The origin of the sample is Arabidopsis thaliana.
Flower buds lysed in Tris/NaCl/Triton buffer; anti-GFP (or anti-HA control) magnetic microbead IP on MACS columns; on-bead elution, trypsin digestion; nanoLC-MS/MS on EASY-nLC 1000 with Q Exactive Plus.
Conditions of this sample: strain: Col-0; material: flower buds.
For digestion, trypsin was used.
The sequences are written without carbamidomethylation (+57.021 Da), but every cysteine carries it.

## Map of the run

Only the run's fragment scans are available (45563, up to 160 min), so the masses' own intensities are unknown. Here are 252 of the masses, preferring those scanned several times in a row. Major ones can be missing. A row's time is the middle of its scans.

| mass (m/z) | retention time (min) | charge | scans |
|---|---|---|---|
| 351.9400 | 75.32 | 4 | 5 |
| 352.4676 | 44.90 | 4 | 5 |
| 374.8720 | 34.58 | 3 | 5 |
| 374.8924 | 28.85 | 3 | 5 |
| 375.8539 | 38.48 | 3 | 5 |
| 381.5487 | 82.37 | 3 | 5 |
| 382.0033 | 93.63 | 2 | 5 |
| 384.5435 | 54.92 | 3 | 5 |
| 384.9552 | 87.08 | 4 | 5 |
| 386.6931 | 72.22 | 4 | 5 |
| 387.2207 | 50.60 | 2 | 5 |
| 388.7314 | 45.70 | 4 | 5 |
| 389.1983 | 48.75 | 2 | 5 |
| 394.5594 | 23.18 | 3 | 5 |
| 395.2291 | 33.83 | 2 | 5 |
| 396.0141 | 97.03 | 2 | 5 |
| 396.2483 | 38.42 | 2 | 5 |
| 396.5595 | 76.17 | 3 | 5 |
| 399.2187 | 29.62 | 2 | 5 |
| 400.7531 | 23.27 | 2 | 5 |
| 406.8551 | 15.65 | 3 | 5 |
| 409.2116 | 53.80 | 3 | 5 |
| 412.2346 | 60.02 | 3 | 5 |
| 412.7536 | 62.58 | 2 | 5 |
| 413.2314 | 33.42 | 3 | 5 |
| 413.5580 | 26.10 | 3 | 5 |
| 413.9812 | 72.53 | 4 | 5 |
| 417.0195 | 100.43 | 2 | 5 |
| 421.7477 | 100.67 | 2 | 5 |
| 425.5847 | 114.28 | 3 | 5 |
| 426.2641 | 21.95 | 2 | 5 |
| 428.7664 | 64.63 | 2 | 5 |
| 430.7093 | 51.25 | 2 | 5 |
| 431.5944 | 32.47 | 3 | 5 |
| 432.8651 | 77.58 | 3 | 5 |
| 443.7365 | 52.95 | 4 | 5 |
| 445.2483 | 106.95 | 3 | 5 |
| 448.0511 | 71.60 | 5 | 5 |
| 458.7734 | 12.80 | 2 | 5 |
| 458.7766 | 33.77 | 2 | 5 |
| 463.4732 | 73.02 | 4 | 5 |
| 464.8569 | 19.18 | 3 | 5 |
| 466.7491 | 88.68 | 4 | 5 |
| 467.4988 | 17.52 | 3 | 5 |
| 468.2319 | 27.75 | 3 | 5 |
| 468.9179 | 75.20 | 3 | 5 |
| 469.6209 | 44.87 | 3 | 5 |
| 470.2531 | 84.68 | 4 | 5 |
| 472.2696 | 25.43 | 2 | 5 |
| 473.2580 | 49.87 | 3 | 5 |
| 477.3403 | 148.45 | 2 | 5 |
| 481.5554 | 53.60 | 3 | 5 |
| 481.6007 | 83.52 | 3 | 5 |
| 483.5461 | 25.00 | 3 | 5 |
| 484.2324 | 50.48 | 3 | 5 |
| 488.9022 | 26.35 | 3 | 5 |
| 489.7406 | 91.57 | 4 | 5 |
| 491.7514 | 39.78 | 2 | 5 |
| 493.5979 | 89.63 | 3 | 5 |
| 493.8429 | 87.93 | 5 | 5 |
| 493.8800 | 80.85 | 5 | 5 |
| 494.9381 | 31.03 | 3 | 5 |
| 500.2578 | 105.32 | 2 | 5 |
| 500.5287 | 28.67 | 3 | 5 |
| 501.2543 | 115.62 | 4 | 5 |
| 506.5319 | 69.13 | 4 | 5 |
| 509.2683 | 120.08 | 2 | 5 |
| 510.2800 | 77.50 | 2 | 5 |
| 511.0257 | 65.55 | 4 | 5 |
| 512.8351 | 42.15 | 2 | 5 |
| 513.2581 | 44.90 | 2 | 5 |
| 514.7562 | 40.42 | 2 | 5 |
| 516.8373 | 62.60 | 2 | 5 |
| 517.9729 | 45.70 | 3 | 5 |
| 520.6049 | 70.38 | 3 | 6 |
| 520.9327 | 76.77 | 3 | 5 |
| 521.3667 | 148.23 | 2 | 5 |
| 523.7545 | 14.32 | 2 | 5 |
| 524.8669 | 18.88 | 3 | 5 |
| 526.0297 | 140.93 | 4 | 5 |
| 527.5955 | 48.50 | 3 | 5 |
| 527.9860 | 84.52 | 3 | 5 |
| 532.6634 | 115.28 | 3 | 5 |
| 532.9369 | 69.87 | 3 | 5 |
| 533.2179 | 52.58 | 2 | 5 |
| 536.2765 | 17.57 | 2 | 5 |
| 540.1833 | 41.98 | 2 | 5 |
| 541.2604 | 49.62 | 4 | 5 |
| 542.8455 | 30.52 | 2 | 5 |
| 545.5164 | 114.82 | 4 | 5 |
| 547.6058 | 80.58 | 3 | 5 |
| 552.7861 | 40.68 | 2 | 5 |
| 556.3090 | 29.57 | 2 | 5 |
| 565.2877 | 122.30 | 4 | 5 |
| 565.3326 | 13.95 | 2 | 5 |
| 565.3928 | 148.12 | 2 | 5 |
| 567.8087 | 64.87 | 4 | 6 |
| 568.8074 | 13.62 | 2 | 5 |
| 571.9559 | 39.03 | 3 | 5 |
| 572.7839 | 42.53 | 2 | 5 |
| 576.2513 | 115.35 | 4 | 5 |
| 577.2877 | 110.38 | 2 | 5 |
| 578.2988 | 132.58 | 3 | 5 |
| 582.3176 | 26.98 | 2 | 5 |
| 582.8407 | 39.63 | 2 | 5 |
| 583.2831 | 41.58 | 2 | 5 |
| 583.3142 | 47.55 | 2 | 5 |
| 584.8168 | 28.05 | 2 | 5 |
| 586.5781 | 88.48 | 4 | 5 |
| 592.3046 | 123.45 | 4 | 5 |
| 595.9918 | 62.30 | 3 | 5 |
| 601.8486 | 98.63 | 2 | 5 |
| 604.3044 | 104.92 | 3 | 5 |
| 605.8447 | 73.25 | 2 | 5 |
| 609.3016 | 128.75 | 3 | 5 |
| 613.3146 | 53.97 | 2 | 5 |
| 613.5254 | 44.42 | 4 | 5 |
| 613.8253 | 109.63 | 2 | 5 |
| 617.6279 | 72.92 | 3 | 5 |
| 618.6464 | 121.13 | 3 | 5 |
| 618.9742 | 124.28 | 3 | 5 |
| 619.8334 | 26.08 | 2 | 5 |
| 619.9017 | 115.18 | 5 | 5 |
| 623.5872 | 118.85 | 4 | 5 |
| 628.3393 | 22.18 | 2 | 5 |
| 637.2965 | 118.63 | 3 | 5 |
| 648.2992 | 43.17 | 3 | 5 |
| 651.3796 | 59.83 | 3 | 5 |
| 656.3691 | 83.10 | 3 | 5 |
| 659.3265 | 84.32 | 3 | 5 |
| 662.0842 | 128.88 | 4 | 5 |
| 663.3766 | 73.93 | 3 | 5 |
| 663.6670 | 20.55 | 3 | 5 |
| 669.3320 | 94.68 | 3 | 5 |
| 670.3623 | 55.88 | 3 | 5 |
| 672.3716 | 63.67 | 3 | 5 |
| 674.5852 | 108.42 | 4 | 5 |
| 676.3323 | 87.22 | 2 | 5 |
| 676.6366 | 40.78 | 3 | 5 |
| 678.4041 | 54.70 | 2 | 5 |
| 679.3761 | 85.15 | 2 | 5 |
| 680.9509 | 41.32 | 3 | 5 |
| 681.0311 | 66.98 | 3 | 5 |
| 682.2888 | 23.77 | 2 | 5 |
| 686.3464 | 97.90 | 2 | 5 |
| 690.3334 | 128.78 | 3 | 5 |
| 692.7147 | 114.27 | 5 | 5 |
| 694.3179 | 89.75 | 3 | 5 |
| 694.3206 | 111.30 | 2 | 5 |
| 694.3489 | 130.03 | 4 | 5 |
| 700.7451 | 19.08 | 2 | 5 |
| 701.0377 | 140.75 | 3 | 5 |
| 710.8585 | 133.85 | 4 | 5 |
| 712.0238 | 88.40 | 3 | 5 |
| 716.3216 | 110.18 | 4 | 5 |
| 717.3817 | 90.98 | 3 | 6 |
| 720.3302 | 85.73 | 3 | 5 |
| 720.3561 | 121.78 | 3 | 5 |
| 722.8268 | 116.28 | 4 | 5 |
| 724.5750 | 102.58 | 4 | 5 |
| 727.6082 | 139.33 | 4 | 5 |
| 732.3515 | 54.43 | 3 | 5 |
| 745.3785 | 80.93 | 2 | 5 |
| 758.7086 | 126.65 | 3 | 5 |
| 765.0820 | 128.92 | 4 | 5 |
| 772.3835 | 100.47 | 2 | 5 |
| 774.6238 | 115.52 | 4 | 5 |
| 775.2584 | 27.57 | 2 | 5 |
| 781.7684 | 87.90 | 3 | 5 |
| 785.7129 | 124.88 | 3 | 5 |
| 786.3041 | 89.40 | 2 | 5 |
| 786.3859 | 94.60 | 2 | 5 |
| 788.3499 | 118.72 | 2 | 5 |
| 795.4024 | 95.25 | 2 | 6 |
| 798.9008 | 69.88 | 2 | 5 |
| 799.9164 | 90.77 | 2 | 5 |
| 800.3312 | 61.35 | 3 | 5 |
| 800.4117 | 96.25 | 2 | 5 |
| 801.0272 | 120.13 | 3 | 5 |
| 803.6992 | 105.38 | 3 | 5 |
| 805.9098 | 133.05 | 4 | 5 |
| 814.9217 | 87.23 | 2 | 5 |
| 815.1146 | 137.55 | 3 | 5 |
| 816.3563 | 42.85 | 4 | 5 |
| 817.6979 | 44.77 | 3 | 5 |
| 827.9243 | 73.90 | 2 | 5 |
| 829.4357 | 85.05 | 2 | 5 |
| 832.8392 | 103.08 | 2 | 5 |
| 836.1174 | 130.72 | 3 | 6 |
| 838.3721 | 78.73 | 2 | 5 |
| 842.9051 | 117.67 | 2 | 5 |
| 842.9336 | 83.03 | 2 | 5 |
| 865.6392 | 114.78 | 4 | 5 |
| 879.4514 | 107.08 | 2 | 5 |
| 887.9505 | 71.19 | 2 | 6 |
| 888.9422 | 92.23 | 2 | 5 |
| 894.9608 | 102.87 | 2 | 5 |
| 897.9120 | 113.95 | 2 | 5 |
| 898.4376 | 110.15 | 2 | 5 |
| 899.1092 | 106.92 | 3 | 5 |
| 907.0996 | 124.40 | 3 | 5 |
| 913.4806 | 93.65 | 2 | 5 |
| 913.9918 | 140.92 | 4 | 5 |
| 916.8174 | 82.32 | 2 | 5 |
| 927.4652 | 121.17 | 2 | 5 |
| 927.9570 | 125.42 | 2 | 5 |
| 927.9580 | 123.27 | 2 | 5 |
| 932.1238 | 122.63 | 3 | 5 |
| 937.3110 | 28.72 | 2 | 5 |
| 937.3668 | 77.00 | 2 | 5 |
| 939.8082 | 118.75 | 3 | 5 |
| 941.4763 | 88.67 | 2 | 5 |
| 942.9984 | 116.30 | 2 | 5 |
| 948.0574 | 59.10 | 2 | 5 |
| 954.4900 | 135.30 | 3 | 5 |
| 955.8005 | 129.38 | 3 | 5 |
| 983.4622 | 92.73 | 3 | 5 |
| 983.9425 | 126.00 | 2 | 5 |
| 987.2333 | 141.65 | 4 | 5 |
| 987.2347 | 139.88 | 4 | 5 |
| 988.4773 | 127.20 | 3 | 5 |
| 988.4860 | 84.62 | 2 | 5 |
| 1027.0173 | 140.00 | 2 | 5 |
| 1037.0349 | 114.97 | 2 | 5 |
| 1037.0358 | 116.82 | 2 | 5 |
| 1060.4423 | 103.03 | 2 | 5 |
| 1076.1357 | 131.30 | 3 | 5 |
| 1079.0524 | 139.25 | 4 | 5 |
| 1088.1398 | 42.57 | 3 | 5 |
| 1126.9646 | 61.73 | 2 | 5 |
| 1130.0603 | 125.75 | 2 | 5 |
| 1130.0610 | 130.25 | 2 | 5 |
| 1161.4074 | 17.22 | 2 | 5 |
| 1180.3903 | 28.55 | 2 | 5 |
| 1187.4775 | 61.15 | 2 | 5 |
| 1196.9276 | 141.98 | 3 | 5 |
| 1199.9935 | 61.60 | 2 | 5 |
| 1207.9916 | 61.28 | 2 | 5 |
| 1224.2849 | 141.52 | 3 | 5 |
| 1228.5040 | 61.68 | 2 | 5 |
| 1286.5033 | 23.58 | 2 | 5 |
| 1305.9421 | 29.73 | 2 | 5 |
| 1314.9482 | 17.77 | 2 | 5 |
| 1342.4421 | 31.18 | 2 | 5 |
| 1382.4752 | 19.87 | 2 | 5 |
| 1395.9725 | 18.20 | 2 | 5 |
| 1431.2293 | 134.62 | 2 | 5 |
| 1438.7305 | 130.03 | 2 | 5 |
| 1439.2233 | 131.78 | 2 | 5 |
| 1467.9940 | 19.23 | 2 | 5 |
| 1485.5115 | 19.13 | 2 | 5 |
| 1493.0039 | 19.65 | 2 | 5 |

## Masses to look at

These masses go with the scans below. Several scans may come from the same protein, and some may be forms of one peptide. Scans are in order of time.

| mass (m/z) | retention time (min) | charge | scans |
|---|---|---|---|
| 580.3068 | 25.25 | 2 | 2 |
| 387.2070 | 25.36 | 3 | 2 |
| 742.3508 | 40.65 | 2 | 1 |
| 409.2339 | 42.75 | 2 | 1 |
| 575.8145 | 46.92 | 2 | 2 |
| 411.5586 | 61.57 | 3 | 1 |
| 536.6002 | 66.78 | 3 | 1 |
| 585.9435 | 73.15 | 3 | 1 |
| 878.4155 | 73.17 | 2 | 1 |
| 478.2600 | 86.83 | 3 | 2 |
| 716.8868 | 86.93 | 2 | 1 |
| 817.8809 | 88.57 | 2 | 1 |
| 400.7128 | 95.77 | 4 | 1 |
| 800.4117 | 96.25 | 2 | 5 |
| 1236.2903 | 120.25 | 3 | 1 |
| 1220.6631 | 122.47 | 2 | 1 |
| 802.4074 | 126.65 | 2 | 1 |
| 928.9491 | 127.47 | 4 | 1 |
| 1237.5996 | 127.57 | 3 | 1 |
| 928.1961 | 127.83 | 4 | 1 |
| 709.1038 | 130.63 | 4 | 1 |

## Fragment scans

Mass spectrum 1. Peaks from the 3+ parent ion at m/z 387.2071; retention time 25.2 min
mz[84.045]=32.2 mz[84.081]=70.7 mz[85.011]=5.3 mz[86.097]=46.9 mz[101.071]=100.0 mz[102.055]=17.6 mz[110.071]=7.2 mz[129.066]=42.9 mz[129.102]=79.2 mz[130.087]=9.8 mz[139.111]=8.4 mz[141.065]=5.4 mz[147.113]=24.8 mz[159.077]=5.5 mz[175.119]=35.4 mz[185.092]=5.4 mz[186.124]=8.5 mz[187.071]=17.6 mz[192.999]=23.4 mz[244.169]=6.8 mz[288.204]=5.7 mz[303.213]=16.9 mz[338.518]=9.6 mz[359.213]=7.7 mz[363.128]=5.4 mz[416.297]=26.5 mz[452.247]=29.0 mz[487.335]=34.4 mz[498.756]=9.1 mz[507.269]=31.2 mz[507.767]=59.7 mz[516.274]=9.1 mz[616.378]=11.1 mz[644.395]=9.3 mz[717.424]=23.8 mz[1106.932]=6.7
Putative IDs:
#1 GAQGETEALRK (0.99)
Protein: Prolamin-like domain-containing protein (AN1_LOCUS24443, A0A654G7U9)
Peak annotations:
y(1) 147.113
y(2) 303.213
y(3) 416.297
y(4) 487.335
y(4)^2 244.169
y(5) 616.378
y(6) 717.424
y(6)^2 359.213
y(8)^2 452.247
y(9)^2 516.274
b(2) 129.066
y(1)-18 129.102
y(1)-17 130.087
y(9)-18^2 507.269
y(9)-17^2 507.767
a(2) 101.071
int GE-28 159.077
int GE 187.071
imm E-18 84.045
imm K-17 84.081
imm L/I 86.097
imm E 102.055

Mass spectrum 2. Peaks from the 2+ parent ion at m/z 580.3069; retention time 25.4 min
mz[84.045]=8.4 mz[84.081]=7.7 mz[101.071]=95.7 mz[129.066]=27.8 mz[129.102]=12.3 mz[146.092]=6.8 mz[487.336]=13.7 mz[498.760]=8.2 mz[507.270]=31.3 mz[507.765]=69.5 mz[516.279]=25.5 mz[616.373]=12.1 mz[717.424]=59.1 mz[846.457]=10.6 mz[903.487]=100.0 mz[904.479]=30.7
Same neutral mass as scan 1, at another charge and at about the same time. The peaks in common include that scan's b(2), y(4), y(5), y(6) and y(9)^2.
Putative IDs:
#1 GAQGETEALRK (0.99)
Protein: Prolamin-like domain-containing protein (AN1_LOCUS24443, A0A654G7U9)
Peak annotations:
y(4) 487.336
y(5) 616.373
y(6) 717.424
y(7) 846.457
y(8) 903.487
y(9)^2 516.279
b(2) 129.066
y(1)-18 129.102
y(9)-18^2 507.270
y(9)-17^2 507.765
a(2) 101.071
imm E-18 84.045
imm K-17 84.081

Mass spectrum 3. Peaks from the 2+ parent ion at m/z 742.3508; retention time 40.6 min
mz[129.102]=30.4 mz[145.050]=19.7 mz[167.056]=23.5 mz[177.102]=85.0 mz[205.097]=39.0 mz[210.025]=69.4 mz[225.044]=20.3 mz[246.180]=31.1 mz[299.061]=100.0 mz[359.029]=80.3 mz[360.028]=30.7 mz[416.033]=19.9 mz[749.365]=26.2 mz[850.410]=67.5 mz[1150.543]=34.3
Putative IDs:
#1 GFEDGKTTSGEEVK (0.90)
Protein: Prolamin-like domain-containing protein (AN1_LOCUS24443, A0A654G7U9)
Peak annotations:
y(2) 246.180
y(7) 749.365
y(8) 850.410
y(11) 1150.543
b(2) 205.097
y(1)-18 129.102
a(2) 177.102

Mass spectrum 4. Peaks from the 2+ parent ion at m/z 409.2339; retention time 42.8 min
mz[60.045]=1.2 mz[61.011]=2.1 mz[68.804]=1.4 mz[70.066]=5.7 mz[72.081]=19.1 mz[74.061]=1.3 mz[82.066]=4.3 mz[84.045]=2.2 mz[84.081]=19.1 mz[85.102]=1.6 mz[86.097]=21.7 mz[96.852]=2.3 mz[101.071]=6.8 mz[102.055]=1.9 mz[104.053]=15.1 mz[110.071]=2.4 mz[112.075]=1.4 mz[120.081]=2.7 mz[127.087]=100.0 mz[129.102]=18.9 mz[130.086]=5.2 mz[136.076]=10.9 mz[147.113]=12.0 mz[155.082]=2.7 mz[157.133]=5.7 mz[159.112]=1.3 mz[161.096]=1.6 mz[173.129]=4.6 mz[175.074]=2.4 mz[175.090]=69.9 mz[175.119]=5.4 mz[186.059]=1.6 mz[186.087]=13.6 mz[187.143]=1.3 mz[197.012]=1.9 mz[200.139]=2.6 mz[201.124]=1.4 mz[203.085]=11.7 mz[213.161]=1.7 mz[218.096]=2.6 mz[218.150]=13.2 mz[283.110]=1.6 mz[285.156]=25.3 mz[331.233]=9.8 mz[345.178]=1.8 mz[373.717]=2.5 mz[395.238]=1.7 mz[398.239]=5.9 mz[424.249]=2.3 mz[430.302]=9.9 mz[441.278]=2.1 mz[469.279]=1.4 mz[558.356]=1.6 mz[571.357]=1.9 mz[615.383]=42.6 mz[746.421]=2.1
Putative IDs:
#1 AMGQVLAK (0.99)
Protein: Polygalacturonate 4-alpha-galacturonosyltransferase (GAUT1, Q9LE59)
Peak annotations:
y(1) 147.113
y(2) 218.150
y(3) 331.233
y(4) 430.302
y(5) 558.356
y(6) 615.383
y(7) 746.421
y(7)^2 373.717
b(2) 203.085
y(1)-18 129.102
y(1)-17 130.086
y(2)-18 200.139
y(2)-17 201.124
a(2) 175.090
int GQ 186.087
int VL 213.161
int GQV 285.156
int GQVL 398.239
imm V 72.081
imm Q-17 84.045
imm K-17 84.081
imm L/I 86.097
imm Q 101.071
imm M 104.053

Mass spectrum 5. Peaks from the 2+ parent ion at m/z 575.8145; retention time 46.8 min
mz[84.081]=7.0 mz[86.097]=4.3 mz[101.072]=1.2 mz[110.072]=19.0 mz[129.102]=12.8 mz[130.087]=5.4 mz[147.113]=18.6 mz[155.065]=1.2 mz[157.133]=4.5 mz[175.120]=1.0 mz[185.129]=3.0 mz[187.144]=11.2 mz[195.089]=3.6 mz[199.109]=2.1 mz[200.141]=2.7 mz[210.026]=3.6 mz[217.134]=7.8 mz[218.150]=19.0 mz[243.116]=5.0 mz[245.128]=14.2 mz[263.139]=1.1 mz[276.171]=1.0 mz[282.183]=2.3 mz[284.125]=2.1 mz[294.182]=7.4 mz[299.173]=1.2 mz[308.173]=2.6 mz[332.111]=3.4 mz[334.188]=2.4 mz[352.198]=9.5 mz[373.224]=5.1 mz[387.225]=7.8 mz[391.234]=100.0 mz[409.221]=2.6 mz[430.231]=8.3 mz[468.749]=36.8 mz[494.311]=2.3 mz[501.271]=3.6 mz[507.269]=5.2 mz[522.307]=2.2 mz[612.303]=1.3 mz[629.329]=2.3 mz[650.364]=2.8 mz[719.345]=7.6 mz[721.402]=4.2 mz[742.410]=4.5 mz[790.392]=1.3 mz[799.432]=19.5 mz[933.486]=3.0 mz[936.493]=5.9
Putative IDs:
#1 TLHGLQAPDAK (0.99)
Protein: ATPase 11, plasma membrane-type (AHA11, Q9LV11)
Peak annotations:
y(1) 147.113
y(2) 218.150
y(4) 430.231
y(5) 501.271
y(6) 629.329
y(7) 742.410
y(8) 799.432
y(9) 936.493
y(9)^2 468.749
b(3) 352.198
b(4) 409.221
b(5) 522.307
b(6) 650.364
b(7) 721.402
b(9) 933.486
y(1)-18 129.102
y(1)-17 130.087
y(2)-18 200.141
y(6)-17 612.303
b(3)-18 334.188
a(2) 187.144
a(5) 494.311
int HG 195.089
int APD 284.125
int GLQ 299.173
int LHG 308.173
imm K-17 84.081
imm L/I 86.097
imm Q 101.072
imm H 110.072

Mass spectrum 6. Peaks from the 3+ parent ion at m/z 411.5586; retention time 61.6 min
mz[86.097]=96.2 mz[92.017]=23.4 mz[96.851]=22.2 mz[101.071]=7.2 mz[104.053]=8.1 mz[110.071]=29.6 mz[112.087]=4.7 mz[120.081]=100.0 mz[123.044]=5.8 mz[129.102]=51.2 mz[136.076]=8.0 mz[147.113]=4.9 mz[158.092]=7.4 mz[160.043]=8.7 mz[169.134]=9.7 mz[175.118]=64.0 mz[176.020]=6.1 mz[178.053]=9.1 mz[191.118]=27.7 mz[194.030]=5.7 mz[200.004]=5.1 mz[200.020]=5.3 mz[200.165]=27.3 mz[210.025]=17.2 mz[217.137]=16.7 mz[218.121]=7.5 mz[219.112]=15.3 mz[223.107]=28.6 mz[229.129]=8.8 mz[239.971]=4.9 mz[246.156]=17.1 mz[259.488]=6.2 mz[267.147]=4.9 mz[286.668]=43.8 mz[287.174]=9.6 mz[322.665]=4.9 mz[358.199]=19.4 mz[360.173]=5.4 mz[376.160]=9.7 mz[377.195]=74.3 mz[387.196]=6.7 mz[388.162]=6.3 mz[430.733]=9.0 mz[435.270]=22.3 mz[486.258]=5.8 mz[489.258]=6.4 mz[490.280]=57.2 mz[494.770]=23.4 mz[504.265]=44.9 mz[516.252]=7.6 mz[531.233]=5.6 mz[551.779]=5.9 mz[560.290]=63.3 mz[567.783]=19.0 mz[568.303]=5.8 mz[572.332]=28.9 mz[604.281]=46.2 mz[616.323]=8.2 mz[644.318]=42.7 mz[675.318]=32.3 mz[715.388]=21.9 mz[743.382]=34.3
Putative IDs:
#1 LMRDQVIMAR (0.99)
Protein: Polygalacturonate 4-alpha-galacturonosyltransferase (GAUT1, Q9LE59)
Peak annotations:
y(1) 175.118
y(2) 246.156
y(3) 377.195
y(4) 490.280
y(8)^2 494.770
y(9)^2 560.290
b(4) 516.252
b(5) 644.318
b(5)^2 322.665
b(6) 743.382
y(1)-17 158.092
y(2)-17 229.129
y(3)-17 360.173
y(5)-17^2 286.668
y(8)-17^2 486.258
y(9)-17^2 551.779
a(2) 217.137
a(5) 616.323
a(6) 715.388
int MRDQ 531.233
imm L/I 86.097
imm Q 101.071
imm M 104.053
imm R-17 112.087

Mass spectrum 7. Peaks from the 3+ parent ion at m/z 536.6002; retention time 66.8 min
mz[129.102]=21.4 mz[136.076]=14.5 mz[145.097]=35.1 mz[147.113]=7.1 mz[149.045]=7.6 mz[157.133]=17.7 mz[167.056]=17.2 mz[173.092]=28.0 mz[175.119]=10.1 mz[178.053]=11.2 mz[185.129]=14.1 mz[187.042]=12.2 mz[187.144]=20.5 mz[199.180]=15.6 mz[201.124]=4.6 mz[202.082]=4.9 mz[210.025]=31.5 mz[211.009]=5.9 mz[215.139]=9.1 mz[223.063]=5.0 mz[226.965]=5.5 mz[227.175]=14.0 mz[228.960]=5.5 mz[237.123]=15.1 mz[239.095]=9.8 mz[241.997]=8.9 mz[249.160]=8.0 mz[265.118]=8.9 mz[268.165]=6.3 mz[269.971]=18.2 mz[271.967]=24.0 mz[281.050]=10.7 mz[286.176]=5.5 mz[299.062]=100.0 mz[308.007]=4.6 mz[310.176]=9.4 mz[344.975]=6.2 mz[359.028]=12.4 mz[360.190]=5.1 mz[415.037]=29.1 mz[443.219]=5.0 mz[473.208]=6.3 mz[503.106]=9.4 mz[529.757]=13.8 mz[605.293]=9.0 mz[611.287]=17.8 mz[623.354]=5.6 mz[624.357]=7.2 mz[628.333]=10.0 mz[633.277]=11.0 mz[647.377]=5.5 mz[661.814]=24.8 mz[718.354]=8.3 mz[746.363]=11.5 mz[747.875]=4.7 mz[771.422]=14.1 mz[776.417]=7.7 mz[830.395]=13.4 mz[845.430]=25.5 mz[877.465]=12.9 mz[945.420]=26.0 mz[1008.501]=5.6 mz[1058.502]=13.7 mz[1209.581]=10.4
Putative IDs:
#1 TALTYIDSDGKMHR (0.99)
Protein: ATPase 11, plasma membrane-type (AHA11, Q9LV11)
Peak annotations:
y(1) 175.119
y(3) 443.219
y(5) 628.333
y(7) 830.395
y(8) 945.420
y(9) 1058.502
y(9)^2 529.757
y(10)^2 611.287
y(11)^2 661.814
y(12)^2 718.354
b(2) 173.092
b(3) 286.176
b(3)-18 268.165
a(2) 145.097
imm Y 136.076
Further peaks fit a co-eluting peptide: IATLSNMTESDKVAK, charge 3, m/z 536.62; its peaks: y(1) 147.113, b(2) 185.129, y(6) 647.377, y(7) 776.417, y(8) 877.465, y(9) 1008.501, y(11) 1209.581

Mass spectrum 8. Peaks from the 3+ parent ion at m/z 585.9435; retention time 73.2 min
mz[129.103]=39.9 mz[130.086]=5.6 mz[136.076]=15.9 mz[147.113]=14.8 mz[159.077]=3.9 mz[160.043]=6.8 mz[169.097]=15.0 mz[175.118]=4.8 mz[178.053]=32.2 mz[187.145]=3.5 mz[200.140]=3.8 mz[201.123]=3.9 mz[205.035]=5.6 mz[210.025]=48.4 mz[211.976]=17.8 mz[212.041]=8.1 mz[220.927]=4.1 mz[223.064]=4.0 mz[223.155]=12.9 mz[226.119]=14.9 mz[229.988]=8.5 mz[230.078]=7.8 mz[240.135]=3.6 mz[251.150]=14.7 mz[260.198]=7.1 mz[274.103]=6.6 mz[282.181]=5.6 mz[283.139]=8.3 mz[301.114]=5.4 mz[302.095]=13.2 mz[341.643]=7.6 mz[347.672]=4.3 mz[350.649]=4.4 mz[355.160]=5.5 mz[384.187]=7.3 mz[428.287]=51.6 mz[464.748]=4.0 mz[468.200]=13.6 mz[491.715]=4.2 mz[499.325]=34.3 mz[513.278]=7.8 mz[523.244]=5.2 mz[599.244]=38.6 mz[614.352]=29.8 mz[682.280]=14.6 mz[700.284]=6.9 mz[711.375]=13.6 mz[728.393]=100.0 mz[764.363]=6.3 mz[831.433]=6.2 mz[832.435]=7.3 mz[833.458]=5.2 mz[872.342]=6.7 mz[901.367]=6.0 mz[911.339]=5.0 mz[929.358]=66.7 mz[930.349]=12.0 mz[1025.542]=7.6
Putative IDs:
#1 HICGMTGDGVNDAPALK (0.99)
Protein: ATPase 11, plasma membrane-type (AHA11, Q9LV11) (or a close relative)
Peak annotations:
y(1) 147.113
y(2) 260.198
y(4) 428.287
y(5) 499.325
y(6) 614.352
y(7) 728.393
b(2) 251.150
b(4) 468.200
b(5) 599.244
b(6) 700.284
b(6)^2 350.649
b(8) 872.342
b(9) 929.358
y(1)-18 129.103
y(1)-17 130.086
y(7)-17 711.375
b(6)-18 682.280
b(6)-18^2 341.643
b(9)-18 911.339
a(2) 223.155
a(9) 901.367
int TG 159.077
int AP 169.097
int ND 230.078
int APA 240.135
int TGD 274.103
int PAL 282.181
int NDA 301.114
int DAPA 355.160

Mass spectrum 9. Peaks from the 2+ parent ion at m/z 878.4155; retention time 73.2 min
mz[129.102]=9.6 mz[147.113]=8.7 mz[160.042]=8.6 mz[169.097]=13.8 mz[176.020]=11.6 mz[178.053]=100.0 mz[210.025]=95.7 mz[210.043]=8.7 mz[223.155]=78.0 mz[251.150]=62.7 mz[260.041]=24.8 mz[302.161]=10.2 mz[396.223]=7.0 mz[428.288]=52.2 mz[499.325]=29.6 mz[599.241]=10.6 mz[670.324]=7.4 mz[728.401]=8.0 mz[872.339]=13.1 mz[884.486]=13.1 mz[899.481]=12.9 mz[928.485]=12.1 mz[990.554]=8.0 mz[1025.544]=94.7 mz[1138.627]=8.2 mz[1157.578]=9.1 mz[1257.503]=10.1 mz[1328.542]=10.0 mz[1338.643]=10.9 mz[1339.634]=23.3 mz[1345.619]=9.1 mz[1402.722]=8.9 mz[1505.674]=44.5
The same neutral mass as scan 8, in a different charge state and at about the same time. Shared peaks include scan 8's b(2), b(5), b(8), y(1), y(4), y(5) and y(7).
Putative IDs:
#1 HICGMTGDGVNDAPALK (0.99)
Protein: ATPase 11, plasma membrane-type (AHA11, Q9LV11) (or a close relative)
Peak annotations:
y(1) 147.113
y(4) 428.288
y(5) 499.325
y(7) 728.401
y(9) 884.486
y(12) 1157.578
y(15) 1505.674
b(2) 251.150
b(5) 599.241
b(8) 872.339
b(12) 1257.503
b(13) 1328.542
y(1)-18 129.102
a(2) 223.155
int AP 169.097

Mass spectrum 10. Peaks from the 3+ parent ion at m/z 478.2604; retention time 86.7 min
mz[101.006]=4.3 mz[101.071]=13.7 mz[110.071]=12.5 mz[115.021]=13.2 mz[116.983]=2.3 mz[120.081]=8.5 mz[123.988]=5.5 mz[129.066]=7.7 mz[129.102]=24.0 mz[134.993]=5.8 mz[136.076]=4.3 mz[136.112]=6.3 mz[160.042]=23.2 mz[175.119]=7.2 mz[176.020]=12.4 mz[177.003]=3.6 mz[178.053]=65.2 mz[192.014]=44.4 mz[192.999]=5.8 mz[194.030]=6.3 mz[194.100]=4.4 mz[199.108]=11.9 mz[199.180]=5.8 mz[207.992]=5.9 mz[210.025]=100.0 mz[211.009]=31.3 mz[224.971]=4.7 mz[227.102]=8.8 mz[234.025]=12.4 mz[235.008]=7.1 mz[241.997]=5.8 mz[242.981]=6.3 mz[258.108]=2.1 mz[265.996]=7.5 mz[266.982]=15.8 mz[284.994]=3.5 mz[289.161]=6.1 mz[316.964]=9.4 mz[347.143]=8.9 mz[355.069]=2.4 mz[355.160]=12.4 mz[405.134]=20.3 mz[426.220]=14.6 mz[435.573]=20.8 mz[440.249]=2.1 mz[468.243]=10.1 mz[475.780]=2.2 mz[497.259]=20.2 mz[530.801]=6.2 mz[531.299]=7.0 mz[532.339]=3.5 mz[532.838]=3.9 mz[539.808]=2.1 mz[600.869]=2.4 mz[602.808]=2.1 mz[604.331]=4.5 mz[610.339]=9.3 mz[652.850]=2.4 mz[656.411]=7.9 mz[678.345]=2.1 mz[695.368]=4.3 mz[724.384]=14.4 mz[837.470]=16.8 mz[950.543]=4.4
Putative IDs:
#1 GAPEQILNLAHNR (0.99)
Protein: ATPase 11, plasma membrane-type (AHA11, Q9LV11)
Peak annotations:
y(1) 175.119
y(2) 289.161
y(3) 426.220
y(4) 497.259
y(5) 610.339
y(6) 724.384
y(7) 837.470
y(8) 950.543
y(8)^2 475.780
y(9)^2 539.808
y(10)^2 604.331
y(11)^2 652.850
y(11)^3 435.573
b(2) 129.066
b(4) 355.160
y(9)-17^2 531.299
a(2) 101.071
int PEQI 468.243
int PEQILN 695.368
imm H 110.071

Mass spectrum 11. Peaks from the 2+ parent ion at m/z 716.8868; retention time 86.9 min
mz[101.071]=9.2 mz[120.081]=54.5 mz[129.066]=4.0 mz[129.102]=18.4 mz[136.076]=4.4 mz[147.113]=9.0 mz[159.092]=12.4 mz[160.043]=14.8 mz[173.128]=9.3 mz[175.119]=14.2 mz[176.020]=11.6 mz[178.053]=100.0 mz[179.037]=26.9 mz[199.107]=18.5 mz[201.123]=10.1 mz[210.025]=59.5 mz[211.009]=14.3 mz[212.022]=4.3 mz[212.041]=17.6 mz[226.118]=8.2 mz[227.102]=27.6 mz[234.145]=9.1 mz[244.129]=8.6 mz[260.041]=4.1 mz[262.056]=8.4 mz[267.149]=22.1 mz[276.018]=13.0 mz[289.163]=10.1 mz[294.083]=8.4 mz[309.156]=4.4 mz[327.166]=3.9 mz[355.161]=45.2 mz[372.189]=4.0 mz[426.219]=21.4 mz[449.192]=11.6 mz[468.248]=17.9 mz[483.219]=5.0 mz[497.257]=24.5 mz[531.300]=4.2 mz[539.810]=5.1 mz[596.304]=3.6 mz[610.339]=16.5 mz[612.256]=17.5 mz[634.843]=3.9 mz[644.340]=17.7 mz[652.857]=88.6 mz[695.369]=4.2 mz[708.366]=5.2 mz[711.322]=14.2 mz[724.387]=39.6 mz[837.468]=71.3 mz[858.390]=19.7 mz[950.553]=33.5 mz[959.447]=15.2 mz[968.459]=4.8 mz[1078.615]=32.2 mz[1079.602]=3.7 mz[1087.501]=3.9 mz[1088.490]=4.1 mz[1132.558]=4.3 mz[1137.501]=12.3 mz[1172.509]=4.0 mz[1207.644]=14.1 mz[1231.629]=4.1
The same neutral mass as scan 10, at another charge and at about the same time. The peaks in common include that scan's y(3), y(4), y(5), y(6), y(7), y(8), y(9)^2 and y(11)^2.
Putative IDs:
#1 GAPEQILNLAHNR (0.99)
Protein: ATPase 11, plasma membrane-type (AHA11, Q9LV11)
Peak annotations:
y(1) 175.119
y(2) 289.163
y(3) 426.219
y(4) 497.257
y(5) 610.339
y(6) 724.387
y(7) 837.468
y(8) 950.553
y(9) 1078.615
y(9)^2 539.810
y(10) 1207.644
y(11)^2 652.857
b(2) 129.066
b(3) 226.118
b(4) 355.161
b(5) 483.219
b(6) 596.304
y(9)-17^2 531.300
y(11)-17^2 644.340
a(2) 101.071
a(4) 327.166
prec-17^2 708.366
int PE-28 199.107
int PE 227.102
int PEQI 468.248
int PEQILN 695.369

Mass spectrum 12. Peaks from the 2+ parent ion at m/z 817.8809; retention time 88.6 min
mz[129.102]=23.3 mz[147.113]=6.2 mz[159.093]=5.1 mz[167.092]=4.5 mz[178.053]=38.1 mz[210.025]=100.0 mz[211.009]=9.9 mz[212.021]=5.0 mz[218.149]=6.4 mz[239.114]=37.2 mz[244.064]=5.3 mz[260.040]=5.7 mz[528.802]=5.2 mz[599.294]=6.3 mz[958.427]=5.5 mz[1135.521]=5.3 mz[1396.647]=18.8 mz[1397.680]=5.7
Putative IDs:
#1 THFNELSQMAEEAK (0.85)
Protein: ATPase 11, plasma membrane-type (AHA11, Q9LV11)
Peak annotations:
y(1) 147.113
y(2) 218.149
y(10) 1135.521
y(12) 1396.647
b(2) 239.114
y(1)-18 129.102

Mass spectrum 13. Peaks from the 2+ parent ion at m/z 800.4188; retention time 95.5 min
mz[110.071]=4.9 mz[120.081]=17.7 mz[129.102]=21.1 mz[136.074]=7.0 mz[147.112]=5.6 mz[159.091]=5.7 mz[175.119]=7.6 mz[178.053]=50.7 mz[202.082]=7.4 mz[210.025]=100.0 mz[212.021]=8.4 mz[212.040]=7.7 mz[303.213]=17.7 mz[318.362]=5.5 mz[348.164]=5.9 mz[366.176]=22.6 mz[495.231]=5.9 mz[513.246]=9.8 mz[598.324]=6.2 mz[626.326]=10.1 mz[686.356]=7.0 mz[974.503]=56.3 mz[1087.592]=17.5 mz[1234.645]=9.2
Putative IDs:
#1 EVHFLPFNPTDKR (0.99)
Protein: ATPase 11, plasma membrane-type (AHA11, Q9LV11) (or a close relative)
Peak annotations:
y(1) 175.119
y(2) 303.213
y(8) 974.503
y(9) 1087.592
y(10) 1234.645
y(11)^2 686.356
b(3) 366.176
b(4) 513.246
b(5) 626.326
y(5)-18 598.324
b(3)-18 348.164
b(4)-18 495.231
imm H 110.071
imm F 120.081

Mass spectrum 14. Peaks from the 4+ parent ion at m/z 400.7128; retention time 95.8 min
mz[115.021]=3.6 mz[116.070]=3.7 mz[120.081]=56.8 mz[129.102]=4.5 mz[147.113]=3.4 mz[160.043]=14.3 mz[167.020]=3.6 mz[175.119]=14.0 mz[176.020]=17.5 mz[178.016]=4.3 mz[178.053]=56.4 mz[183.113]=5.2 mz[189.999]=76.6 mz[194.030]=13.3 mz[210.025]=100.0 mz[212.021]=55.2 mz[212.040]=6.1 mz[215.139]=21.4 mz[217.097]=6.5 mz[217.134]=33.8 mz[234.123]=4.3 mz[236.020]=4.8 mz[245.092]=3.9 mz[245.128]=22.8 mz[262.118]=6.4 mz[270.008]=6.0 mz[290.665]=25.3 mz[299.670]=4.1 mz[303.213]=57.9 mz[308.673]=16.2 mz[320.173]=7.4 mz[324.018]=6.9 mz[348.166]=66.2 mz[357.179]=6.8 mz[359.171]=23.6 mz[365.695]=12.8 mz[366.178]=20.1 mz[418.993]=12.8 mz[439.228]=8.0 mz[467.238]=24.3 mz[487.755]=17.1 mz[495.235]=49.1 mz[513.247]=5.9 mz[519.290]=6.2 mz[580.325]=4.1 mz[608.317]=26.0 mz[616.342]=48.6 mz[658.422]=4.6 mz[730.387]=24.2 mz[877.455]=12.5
The same neutral mass as scan 13, in a different charge state and at about the same time. The peaks in common include that scan's b(3), b(4), y(1) and y(2).
Putative IDs:
#1 EVHFLPFNPTDKR (0.99)
Protein: ATPase 11, plasma membrane-type (AHA11, Q9LV11) (or a close relative)
Peak annotations:
y(1) 175.119
y(2) 303.213
y(4) 519.290
y(5) 616.342
y(5)^2 308.673
y(6) 730.387
y(6)^2 365.695
y(7) 877.455
y(7)^2 439.228
y(8)^2 487.755
b(3) 366.178
b(4) 513.247
y(5)-18^2 299.670
y(6)-17^2 357.179
b(3)-18 348.166
b(4)-18 495.235
b(5)-18 608.317
int PF-28 217.134
int FN-28 234.123
int PF 245.128
int FN 262.118
int PFN 359.171
imm F 120.081

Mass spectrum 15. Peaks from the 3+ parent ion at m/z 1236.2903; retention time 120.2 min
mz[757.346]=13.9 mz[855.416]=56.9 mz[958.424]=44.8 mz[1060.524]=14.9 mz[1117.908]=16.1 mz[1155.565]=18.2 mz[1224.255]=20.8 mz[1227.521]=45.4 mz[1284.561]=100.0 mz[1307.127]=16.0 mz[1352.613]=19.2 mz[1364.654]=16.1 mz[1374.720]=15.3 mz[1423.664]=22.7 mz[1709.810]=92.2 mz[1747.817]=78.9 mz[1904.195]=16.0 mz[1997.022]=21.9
Putative IDs:
#1 LLEGDPLKIDQSSLTGESLPVTKGPGDGVYSGSTCK via the M+1 peak (0.60)
Protein: ATPase 11, plasma membrane-type (AHA11, Q9LV11), if the peptide is right
Peak annotations:
y(9) 958.424
y(12) 1227.521
y(13) 1284.561
y(15)^2 757.346
y(17) 1709.810
y(17)^2 855.416
y(23)^2 1155.565
b(19) 1997.022
b(27)^2 1374.720

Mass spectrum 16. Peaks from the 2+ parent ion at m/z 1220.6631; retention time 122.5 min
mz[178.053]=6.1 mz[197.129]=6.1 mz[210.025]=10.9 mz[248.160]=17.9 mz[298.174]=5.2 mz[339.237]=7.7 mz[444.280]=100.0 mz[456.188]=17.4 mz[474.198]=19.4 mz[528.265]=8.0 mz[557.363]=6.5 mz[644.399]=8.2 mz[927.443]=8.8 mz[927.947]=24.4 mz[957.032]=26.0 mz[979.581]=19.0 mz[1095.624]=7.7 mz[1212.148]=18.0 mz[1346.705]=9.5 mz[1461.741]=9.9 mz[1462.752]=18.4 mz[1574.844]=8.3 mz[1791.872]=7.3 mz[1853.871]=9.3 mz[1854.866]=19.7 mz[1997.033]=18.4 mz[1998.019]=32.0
Putative IDs:
#1 LLEGDPLKIDQSSLTGESLPVTK (0.90)
Protein: ATPase 11, plasma membrane-type (AHA11, Q9LV11)
Peak annotations:
y(2) 248.160
y(4) 444.280
y(5) 557.363
y(6) 644.399
y(13) 1346.705
y(14) 1461.741
y(15) 1574.844
y(18)^2 957.032
b(5) 528.265
b(9) 979.581
b(19) 1997.033
prec-17^2 1212.148
int PV 197.129
int SLP 298.174
int PLK 339.237

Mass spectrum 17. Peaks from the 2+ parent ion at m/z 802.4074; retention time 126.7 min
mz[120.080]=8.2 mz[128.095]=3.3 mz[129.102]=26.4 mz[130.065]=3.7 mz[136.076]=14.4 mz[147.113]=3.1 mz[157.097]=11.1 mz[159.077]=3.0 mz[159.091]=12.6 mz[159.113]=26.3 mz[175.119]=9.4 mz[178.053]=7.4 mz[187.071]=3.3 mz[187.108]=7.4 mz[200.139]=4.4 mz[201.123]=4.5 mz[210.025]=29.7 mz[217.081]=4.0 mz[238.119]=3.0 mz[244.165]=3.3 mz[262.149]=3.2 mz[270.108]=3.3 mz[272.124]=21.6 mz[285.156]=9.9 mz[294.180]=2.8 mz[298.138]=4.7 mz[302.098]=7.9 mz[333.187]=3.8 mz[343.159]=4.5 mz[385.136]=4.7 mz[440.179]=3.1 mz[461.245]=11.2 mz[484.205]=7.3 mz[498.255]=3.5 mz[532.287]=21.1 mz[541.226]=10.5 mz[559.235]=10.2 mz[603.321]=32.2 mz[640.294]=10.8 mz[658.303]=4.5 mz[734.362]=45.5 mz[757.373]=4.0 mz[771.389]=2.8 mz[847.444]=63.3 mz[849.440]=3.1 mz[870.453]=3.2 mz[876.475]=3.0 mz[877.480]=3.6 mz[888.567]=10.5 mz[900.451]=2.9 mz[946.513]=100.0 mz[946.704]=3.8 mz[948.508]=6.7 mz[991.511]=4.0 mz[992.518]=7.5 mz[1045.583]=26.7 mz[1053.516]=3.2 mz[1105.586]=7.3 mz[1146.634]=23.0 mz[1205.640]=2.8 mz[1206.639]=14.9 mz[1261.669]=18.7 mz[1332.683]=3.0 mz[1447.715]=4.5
Putative IDs:
#1 GVDADTVVLMAAQASR (0.99)
Protein: ATPase 11, plasma membrane-type (AHA11, Q9LV11)
Peak annotations:
y(1) 175.119
y(2) 262.149
y(3) 333.187
y(4) 461.245
y(5) 532.287
y(6) 603.321
y(7) 734.362
y(8) 847.444
y(9) 946.513
y(10) 1045.583
y(11) 1146.634
y(12) 1261.669
y(13) 1332.683
y(14) 1447.715
b(2) 157.097
b(3) 272.124
b(4) 343.159
b(6) 559.235
b(7) 658.303
b(8) 757.373
b(9) 870.453
b(5)-18 440.179
b(6)-18 541.226
b(7)-18 640.294
a(2) 129.102
int AS 159.077
int DA 187.071
int TV 201.123
int DT 217.081
int DAD 302.098

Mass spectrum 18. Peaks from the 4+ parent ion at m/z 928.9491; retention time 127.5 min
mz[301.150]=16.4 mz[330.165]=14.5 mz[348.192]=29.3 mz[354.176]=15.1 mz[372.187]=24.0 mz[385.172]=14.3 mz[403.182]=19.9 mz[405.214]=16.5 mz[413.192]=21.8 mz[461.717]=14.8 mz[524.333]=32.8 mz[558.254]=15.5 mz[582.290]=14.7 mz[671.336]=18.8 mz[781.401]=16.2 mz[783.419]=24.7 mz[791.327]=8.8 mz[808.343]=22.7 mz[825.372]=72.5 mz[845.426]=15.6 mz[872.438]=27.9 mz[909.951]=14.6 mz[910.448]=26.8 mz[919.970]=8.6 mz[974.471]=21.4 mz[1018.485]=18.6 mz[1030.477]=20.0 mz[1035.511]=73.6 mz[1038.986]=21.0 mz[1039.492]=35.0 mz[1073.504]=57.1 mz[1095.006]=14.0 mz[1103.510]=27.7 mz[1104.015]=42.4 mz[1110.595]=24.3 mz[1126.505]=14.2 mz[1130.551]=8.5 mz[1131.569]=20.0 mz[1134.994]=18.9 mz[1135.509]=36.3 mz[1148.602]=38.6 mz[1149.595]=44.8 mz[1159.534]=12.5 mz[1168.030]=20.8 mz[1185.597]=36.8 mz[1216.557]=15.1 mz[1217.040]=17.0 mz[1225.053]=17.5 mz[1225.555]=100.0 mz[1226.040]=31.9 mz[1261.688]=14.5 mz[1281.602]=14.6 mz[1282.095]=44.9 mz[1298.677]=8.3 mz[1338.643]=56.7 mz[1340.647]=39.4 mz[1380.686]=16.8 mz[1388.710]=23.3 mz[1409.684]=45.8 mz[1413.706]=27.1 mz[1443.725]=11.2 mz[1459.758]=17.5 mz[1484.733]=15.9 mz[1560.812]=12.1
Putative IDs:
#1 PQLENNEPLLIN(+0.98)EEEEEETAYDETEKVHIVR via the M+2 peak (0.80)
#2 PQLENNEPLLINEEEEEETAYDETEKVHIVR via the M+3 peak (0.10)
A deamidated peptide is hard to tell from a heavier isotope of the unmodified one.
Protein: Metal transporter Nramp3 (NRAMP3, Q9SNV9)
Peak annotations (best match):
y(4) 524.333
y(11) 1388.710
y(12) 1459.758
y(13) 1560.812
y(14)^2 845.426
y(15)^2 909.951
y(16)^2 974.471
y(17)^2 1038.986
y(18)^2 1103.510
y(19)^2 1168.030
y(20)^2 1225.555
y(21)^2 1282.095
y(22)^2 1338.643
y(24)^2 1443.725
b(5) 582.290
b(7) 825.372
b(9) 1035.511
b(10) 1148.602
b(11) 1261.688
y(17)-17^2 1030.477
y(18)-17^2 1095.006
y(19)-17^2 1159.534
y(20)-18^2 1216.557
y(20)-17^2 1217.040
b(7)-17 808.343
b(9)-17 1018.485
b(10)-17 1131.569
y(15)^2+i 910.448
y(17)^2+i 1039.492
y(18)^2+i 1104.015
b(10)+i 1149.595

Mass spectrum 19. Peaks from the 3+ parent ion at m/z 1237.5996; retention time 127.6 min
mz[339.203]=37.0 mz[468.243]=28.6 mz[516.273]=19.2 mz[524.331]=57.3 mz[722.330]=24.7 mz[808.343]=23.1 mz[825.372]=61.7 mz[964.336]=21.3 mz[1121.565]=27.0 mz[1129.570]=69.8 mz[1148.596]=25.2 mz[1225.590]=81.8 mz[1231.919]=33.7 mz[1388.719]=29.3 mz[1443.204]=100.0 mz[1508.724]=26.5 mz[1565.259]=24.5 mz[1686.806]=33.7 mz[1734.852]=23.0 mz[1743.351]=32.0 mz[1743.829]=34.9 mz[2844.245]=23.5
Putative IDs:
#1 PQLENNEPLLINEEEEEETAYDETEKVHIVR via the M+1 peak (0.60)
Protein: Metal transporter Nramp3 (NRAMP3, Q9SNV9), if the peptide is right
Peak annotations:
y(4) 524.331
y(11) 1388.719
y(24)^2 1443.204
b(3) 339.203
b(4) 468.243
b(7) 825.372
b(10) 1148.596
b(7)-17 808.343

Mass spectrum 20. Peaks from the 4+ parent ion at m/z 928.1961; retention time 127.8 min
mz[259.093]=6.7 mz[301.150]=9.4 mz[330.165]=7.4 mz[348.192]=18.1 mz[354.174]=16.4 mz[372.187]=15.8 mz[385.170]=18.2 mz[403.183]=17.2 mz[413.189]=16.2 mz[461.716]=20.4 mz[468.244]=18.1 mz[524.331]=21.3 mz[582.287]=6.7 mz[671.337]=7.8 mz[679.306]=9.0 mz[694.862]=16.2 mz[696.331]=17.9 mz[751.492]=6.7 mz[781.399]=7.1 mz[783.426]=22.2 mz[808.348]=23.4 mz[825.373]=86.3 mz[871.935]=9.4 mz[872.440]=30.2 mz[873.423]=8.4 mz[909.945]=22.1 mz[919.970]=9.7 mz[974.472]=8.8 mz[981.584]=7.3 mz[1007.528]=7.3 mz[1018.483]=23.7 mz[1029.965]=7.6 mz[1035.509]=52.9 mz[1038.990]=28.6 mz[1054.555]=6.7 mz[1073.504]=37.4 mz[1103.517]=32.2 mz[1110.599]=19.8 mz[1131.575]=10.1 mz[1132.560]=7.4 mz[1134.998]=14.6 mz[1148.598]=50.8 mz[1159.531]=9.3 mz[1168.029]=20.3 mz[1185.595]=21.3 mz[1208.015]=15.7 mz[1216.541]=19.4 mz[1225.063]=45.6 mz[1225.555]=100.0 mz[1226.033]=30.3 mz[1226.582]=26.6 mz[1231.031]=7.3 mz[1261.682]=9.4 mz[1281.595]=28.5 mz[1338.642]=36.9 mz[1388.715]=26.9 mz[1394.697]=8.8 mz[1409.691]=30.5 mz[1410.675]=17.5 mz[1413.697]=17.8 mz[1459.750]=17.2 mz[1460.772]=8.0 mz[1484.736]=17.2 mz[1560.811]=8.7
Putative IDs:
#1 PQLENNEPLLINEEEEEETAYDETEKVHIVR (0.99)
Protein: Metal transporter Nramp3 (NRAMP3, Q9SNV9)
Peak annotations:
y(4) 524.331
y(6) 751.492
y(8) 981.584
y(11) 1388.715
y(11)^2 694.862
y(12) 1459.750
y(13) 1560.811
y(15)^2 909.945
y(16)^2 974.472
y(17)^2 1038.990
y(18)^2 1103.517
y(19)^2 1168.029
y(20)^2 1225.063
y(21)^2 1281.595
b(4) 468.244
b(5) 582.287
b(6) 696.331
b(7) 825.373
b(9) 1035.509
b(10) 1148.598
b(11) 1261.682
y(19)-17^2 1159.531
y(20)-17^2 1216.541
b(6)-17 679.306
b(7)-17 808.348
b(9)-17 1018.483
b(10)-17 1131.575
int EE 259.093
y(20)^2+i 1225.555

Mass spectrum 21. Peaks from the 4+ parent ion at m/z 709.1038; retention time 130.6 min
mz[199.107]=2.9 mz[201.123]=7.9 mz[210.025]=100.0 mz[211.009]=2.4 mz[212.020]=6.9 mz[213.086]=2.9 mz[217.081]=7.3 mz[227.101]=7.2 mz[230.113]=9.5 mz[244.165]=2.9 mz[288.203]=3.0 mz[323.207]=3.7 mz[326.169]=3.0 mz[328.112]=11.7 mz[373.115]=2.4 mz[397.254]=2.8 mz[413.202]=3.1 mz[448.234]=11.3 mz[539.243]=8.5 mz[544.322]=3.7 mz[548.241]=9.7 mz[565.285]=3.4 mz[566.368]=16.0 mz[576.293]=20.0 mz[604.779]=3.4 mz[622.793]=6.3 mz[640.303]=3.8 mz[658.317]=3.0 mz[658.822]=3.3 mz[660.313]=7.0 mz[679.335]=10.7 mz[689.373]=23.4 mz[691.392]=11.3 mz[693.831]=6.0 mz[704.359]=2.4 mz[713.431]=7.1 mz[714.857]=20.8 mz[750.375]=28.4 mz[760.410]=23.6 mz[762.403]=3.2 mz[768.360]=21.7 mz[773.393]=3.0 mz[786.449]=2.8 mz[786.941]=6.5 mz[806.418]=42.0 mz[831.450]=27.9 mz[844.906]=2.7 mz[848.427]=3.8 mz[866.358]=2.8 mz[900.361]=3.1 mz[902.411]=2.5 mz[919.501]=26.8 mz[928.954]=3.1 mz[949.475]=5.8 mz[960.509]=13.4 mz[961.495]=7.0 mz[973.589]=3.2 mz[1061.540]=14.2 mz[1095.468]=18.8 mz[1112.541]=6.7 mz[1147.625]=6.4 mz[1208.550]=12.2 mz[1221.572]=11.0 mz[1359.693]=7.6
Putative IDs:
#1 ISKDTHGYVGADLAALCTEAALQCIR (0.99)
Protein: Cell division control protein 48 homolog A (CDC48A, P54609) (or a close relative)
Peak annotations:
y(2) 288.203
y(3) 448.234
y(4) 576.293
y(5) 689.373
y(6) 760.410
y(7) 831.450
y(9) 1061.540
y(10) 1221.572
b(2) 201.123
b(11)^2 565.285
b(12)^2 622.793
b(13)^2 679.335
b(14)^2 714.857
b(15)^2 750.375
y(11)-18^2 658.822
b(11)-17 1112.541
b(18)-17^2 928.954

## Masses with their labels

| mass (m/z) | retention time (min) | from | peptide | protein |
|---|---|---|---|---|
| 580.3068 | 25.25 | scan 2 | GAQGETEALRK | Prolamin-like domain-containing protein (A0A654G7U9) |
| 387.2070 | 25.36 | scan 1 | GAQGETEALRK | Prolamin-like domain-containing protein (A0A654G7U9) |
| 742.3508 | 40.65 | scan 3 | GFEDGKTTSGEEVK | Prolamin-like domain-containing protein (A0A654G7U9) |
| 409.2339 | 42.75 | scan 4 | AMGQVLAK | GAUT1 |
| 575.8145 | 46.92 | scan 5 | TLHGLQAPDAK | AHA11 |
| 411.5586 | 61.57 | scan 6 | LMRDQVIMAR | GAUT1 |
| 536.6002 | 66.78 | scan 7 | TALTYIDSDGKMHR | AHA11 |
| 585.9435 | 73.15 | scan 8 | HICGMTGDGVNDAPALK | AHA11 (or a close relative) |
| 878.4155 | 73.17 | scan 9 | HICGMTGDGVNDAPALK | AHA11 (or a close relative) |
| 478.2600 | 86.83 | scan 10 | GAPEQILNLAHNR | AHA11 |
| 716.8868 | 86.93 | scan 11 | GAPEQILNLAHNR | AHA11 |
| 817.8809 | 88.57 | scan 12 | THFNELSQMAEEAK | AHA11 |
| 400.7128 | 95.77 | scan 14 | EVHFLPFNPTDKR | AHA11 (or a close relative) |
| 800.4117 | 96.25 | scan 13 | EVHFLPFNPTDKR | AHA11 (or a close relative) |
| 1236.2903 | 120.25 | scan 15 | LLEGDPLKIDQSSLTGESLPVTKGPGDGVYSGSTCK via the M+1 peak (uncertain) | AHA11, if the peptide is right |
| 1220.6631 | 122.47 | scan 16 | LLEGDPLKIDQSSLTGESLPVTK | AHA11 |
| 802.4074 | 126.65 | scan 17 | GVDADTVVLMAAQASR | AHA11 |
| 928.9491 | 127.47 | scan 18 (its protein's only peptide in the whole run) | PQLENNEPLLIN(+0.98)EEEEEETAYDETEKVHIVR via the M+2 peak (uncertain) | NRAMP3 (rests on one peptide) |
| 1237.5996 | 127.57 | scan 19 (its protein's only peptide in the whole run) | PQLENNEPLLINEEEEEETAYDETEKVHIVR via the M+1 peak (uncertain) | NRAMP3, if the peptide is right (rests on one peptide) |
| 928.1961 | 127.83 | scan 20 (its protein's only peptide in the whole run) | PQLENNEPLLINEEEEEETAYDETEKVHIVR | NRAMP3 (rests on one peptide) |
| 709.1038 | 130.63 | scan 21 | ISKDTHGYVGADLAALCTEAALQCIR | CDC48A (or a close relative) |

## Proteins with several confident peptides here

- Scans 1, 2 and 3: 2 peptides of Prolamin-like domain-containing protein (AN1_LOCUS24443, A0A654G7U9). These scans cover residues 130-143 and 172-182 of its 351 residues.
- Scans 4 and 6: 2 peptides of Polygalacturonate 4-alpha-galacturonosyltransferase (GAUT1, Q9LE59). These scans cover residues 220-229 and 277-284 of its 673 residues.
- Scans 5, 7, 8, 9, 10, 11, 12, 13, 14, 16 and 17: 8 peptides of ATPase 11, plasma membrane-type (AHA11, Q9LV11). These scans cover residues 172-194, 356-371, 398-424, 428-440, 585-601, 889-899 and 905-918 of its 956 residues. 2 of the peptides could also come from a close relative. Scan 15 may belong here too.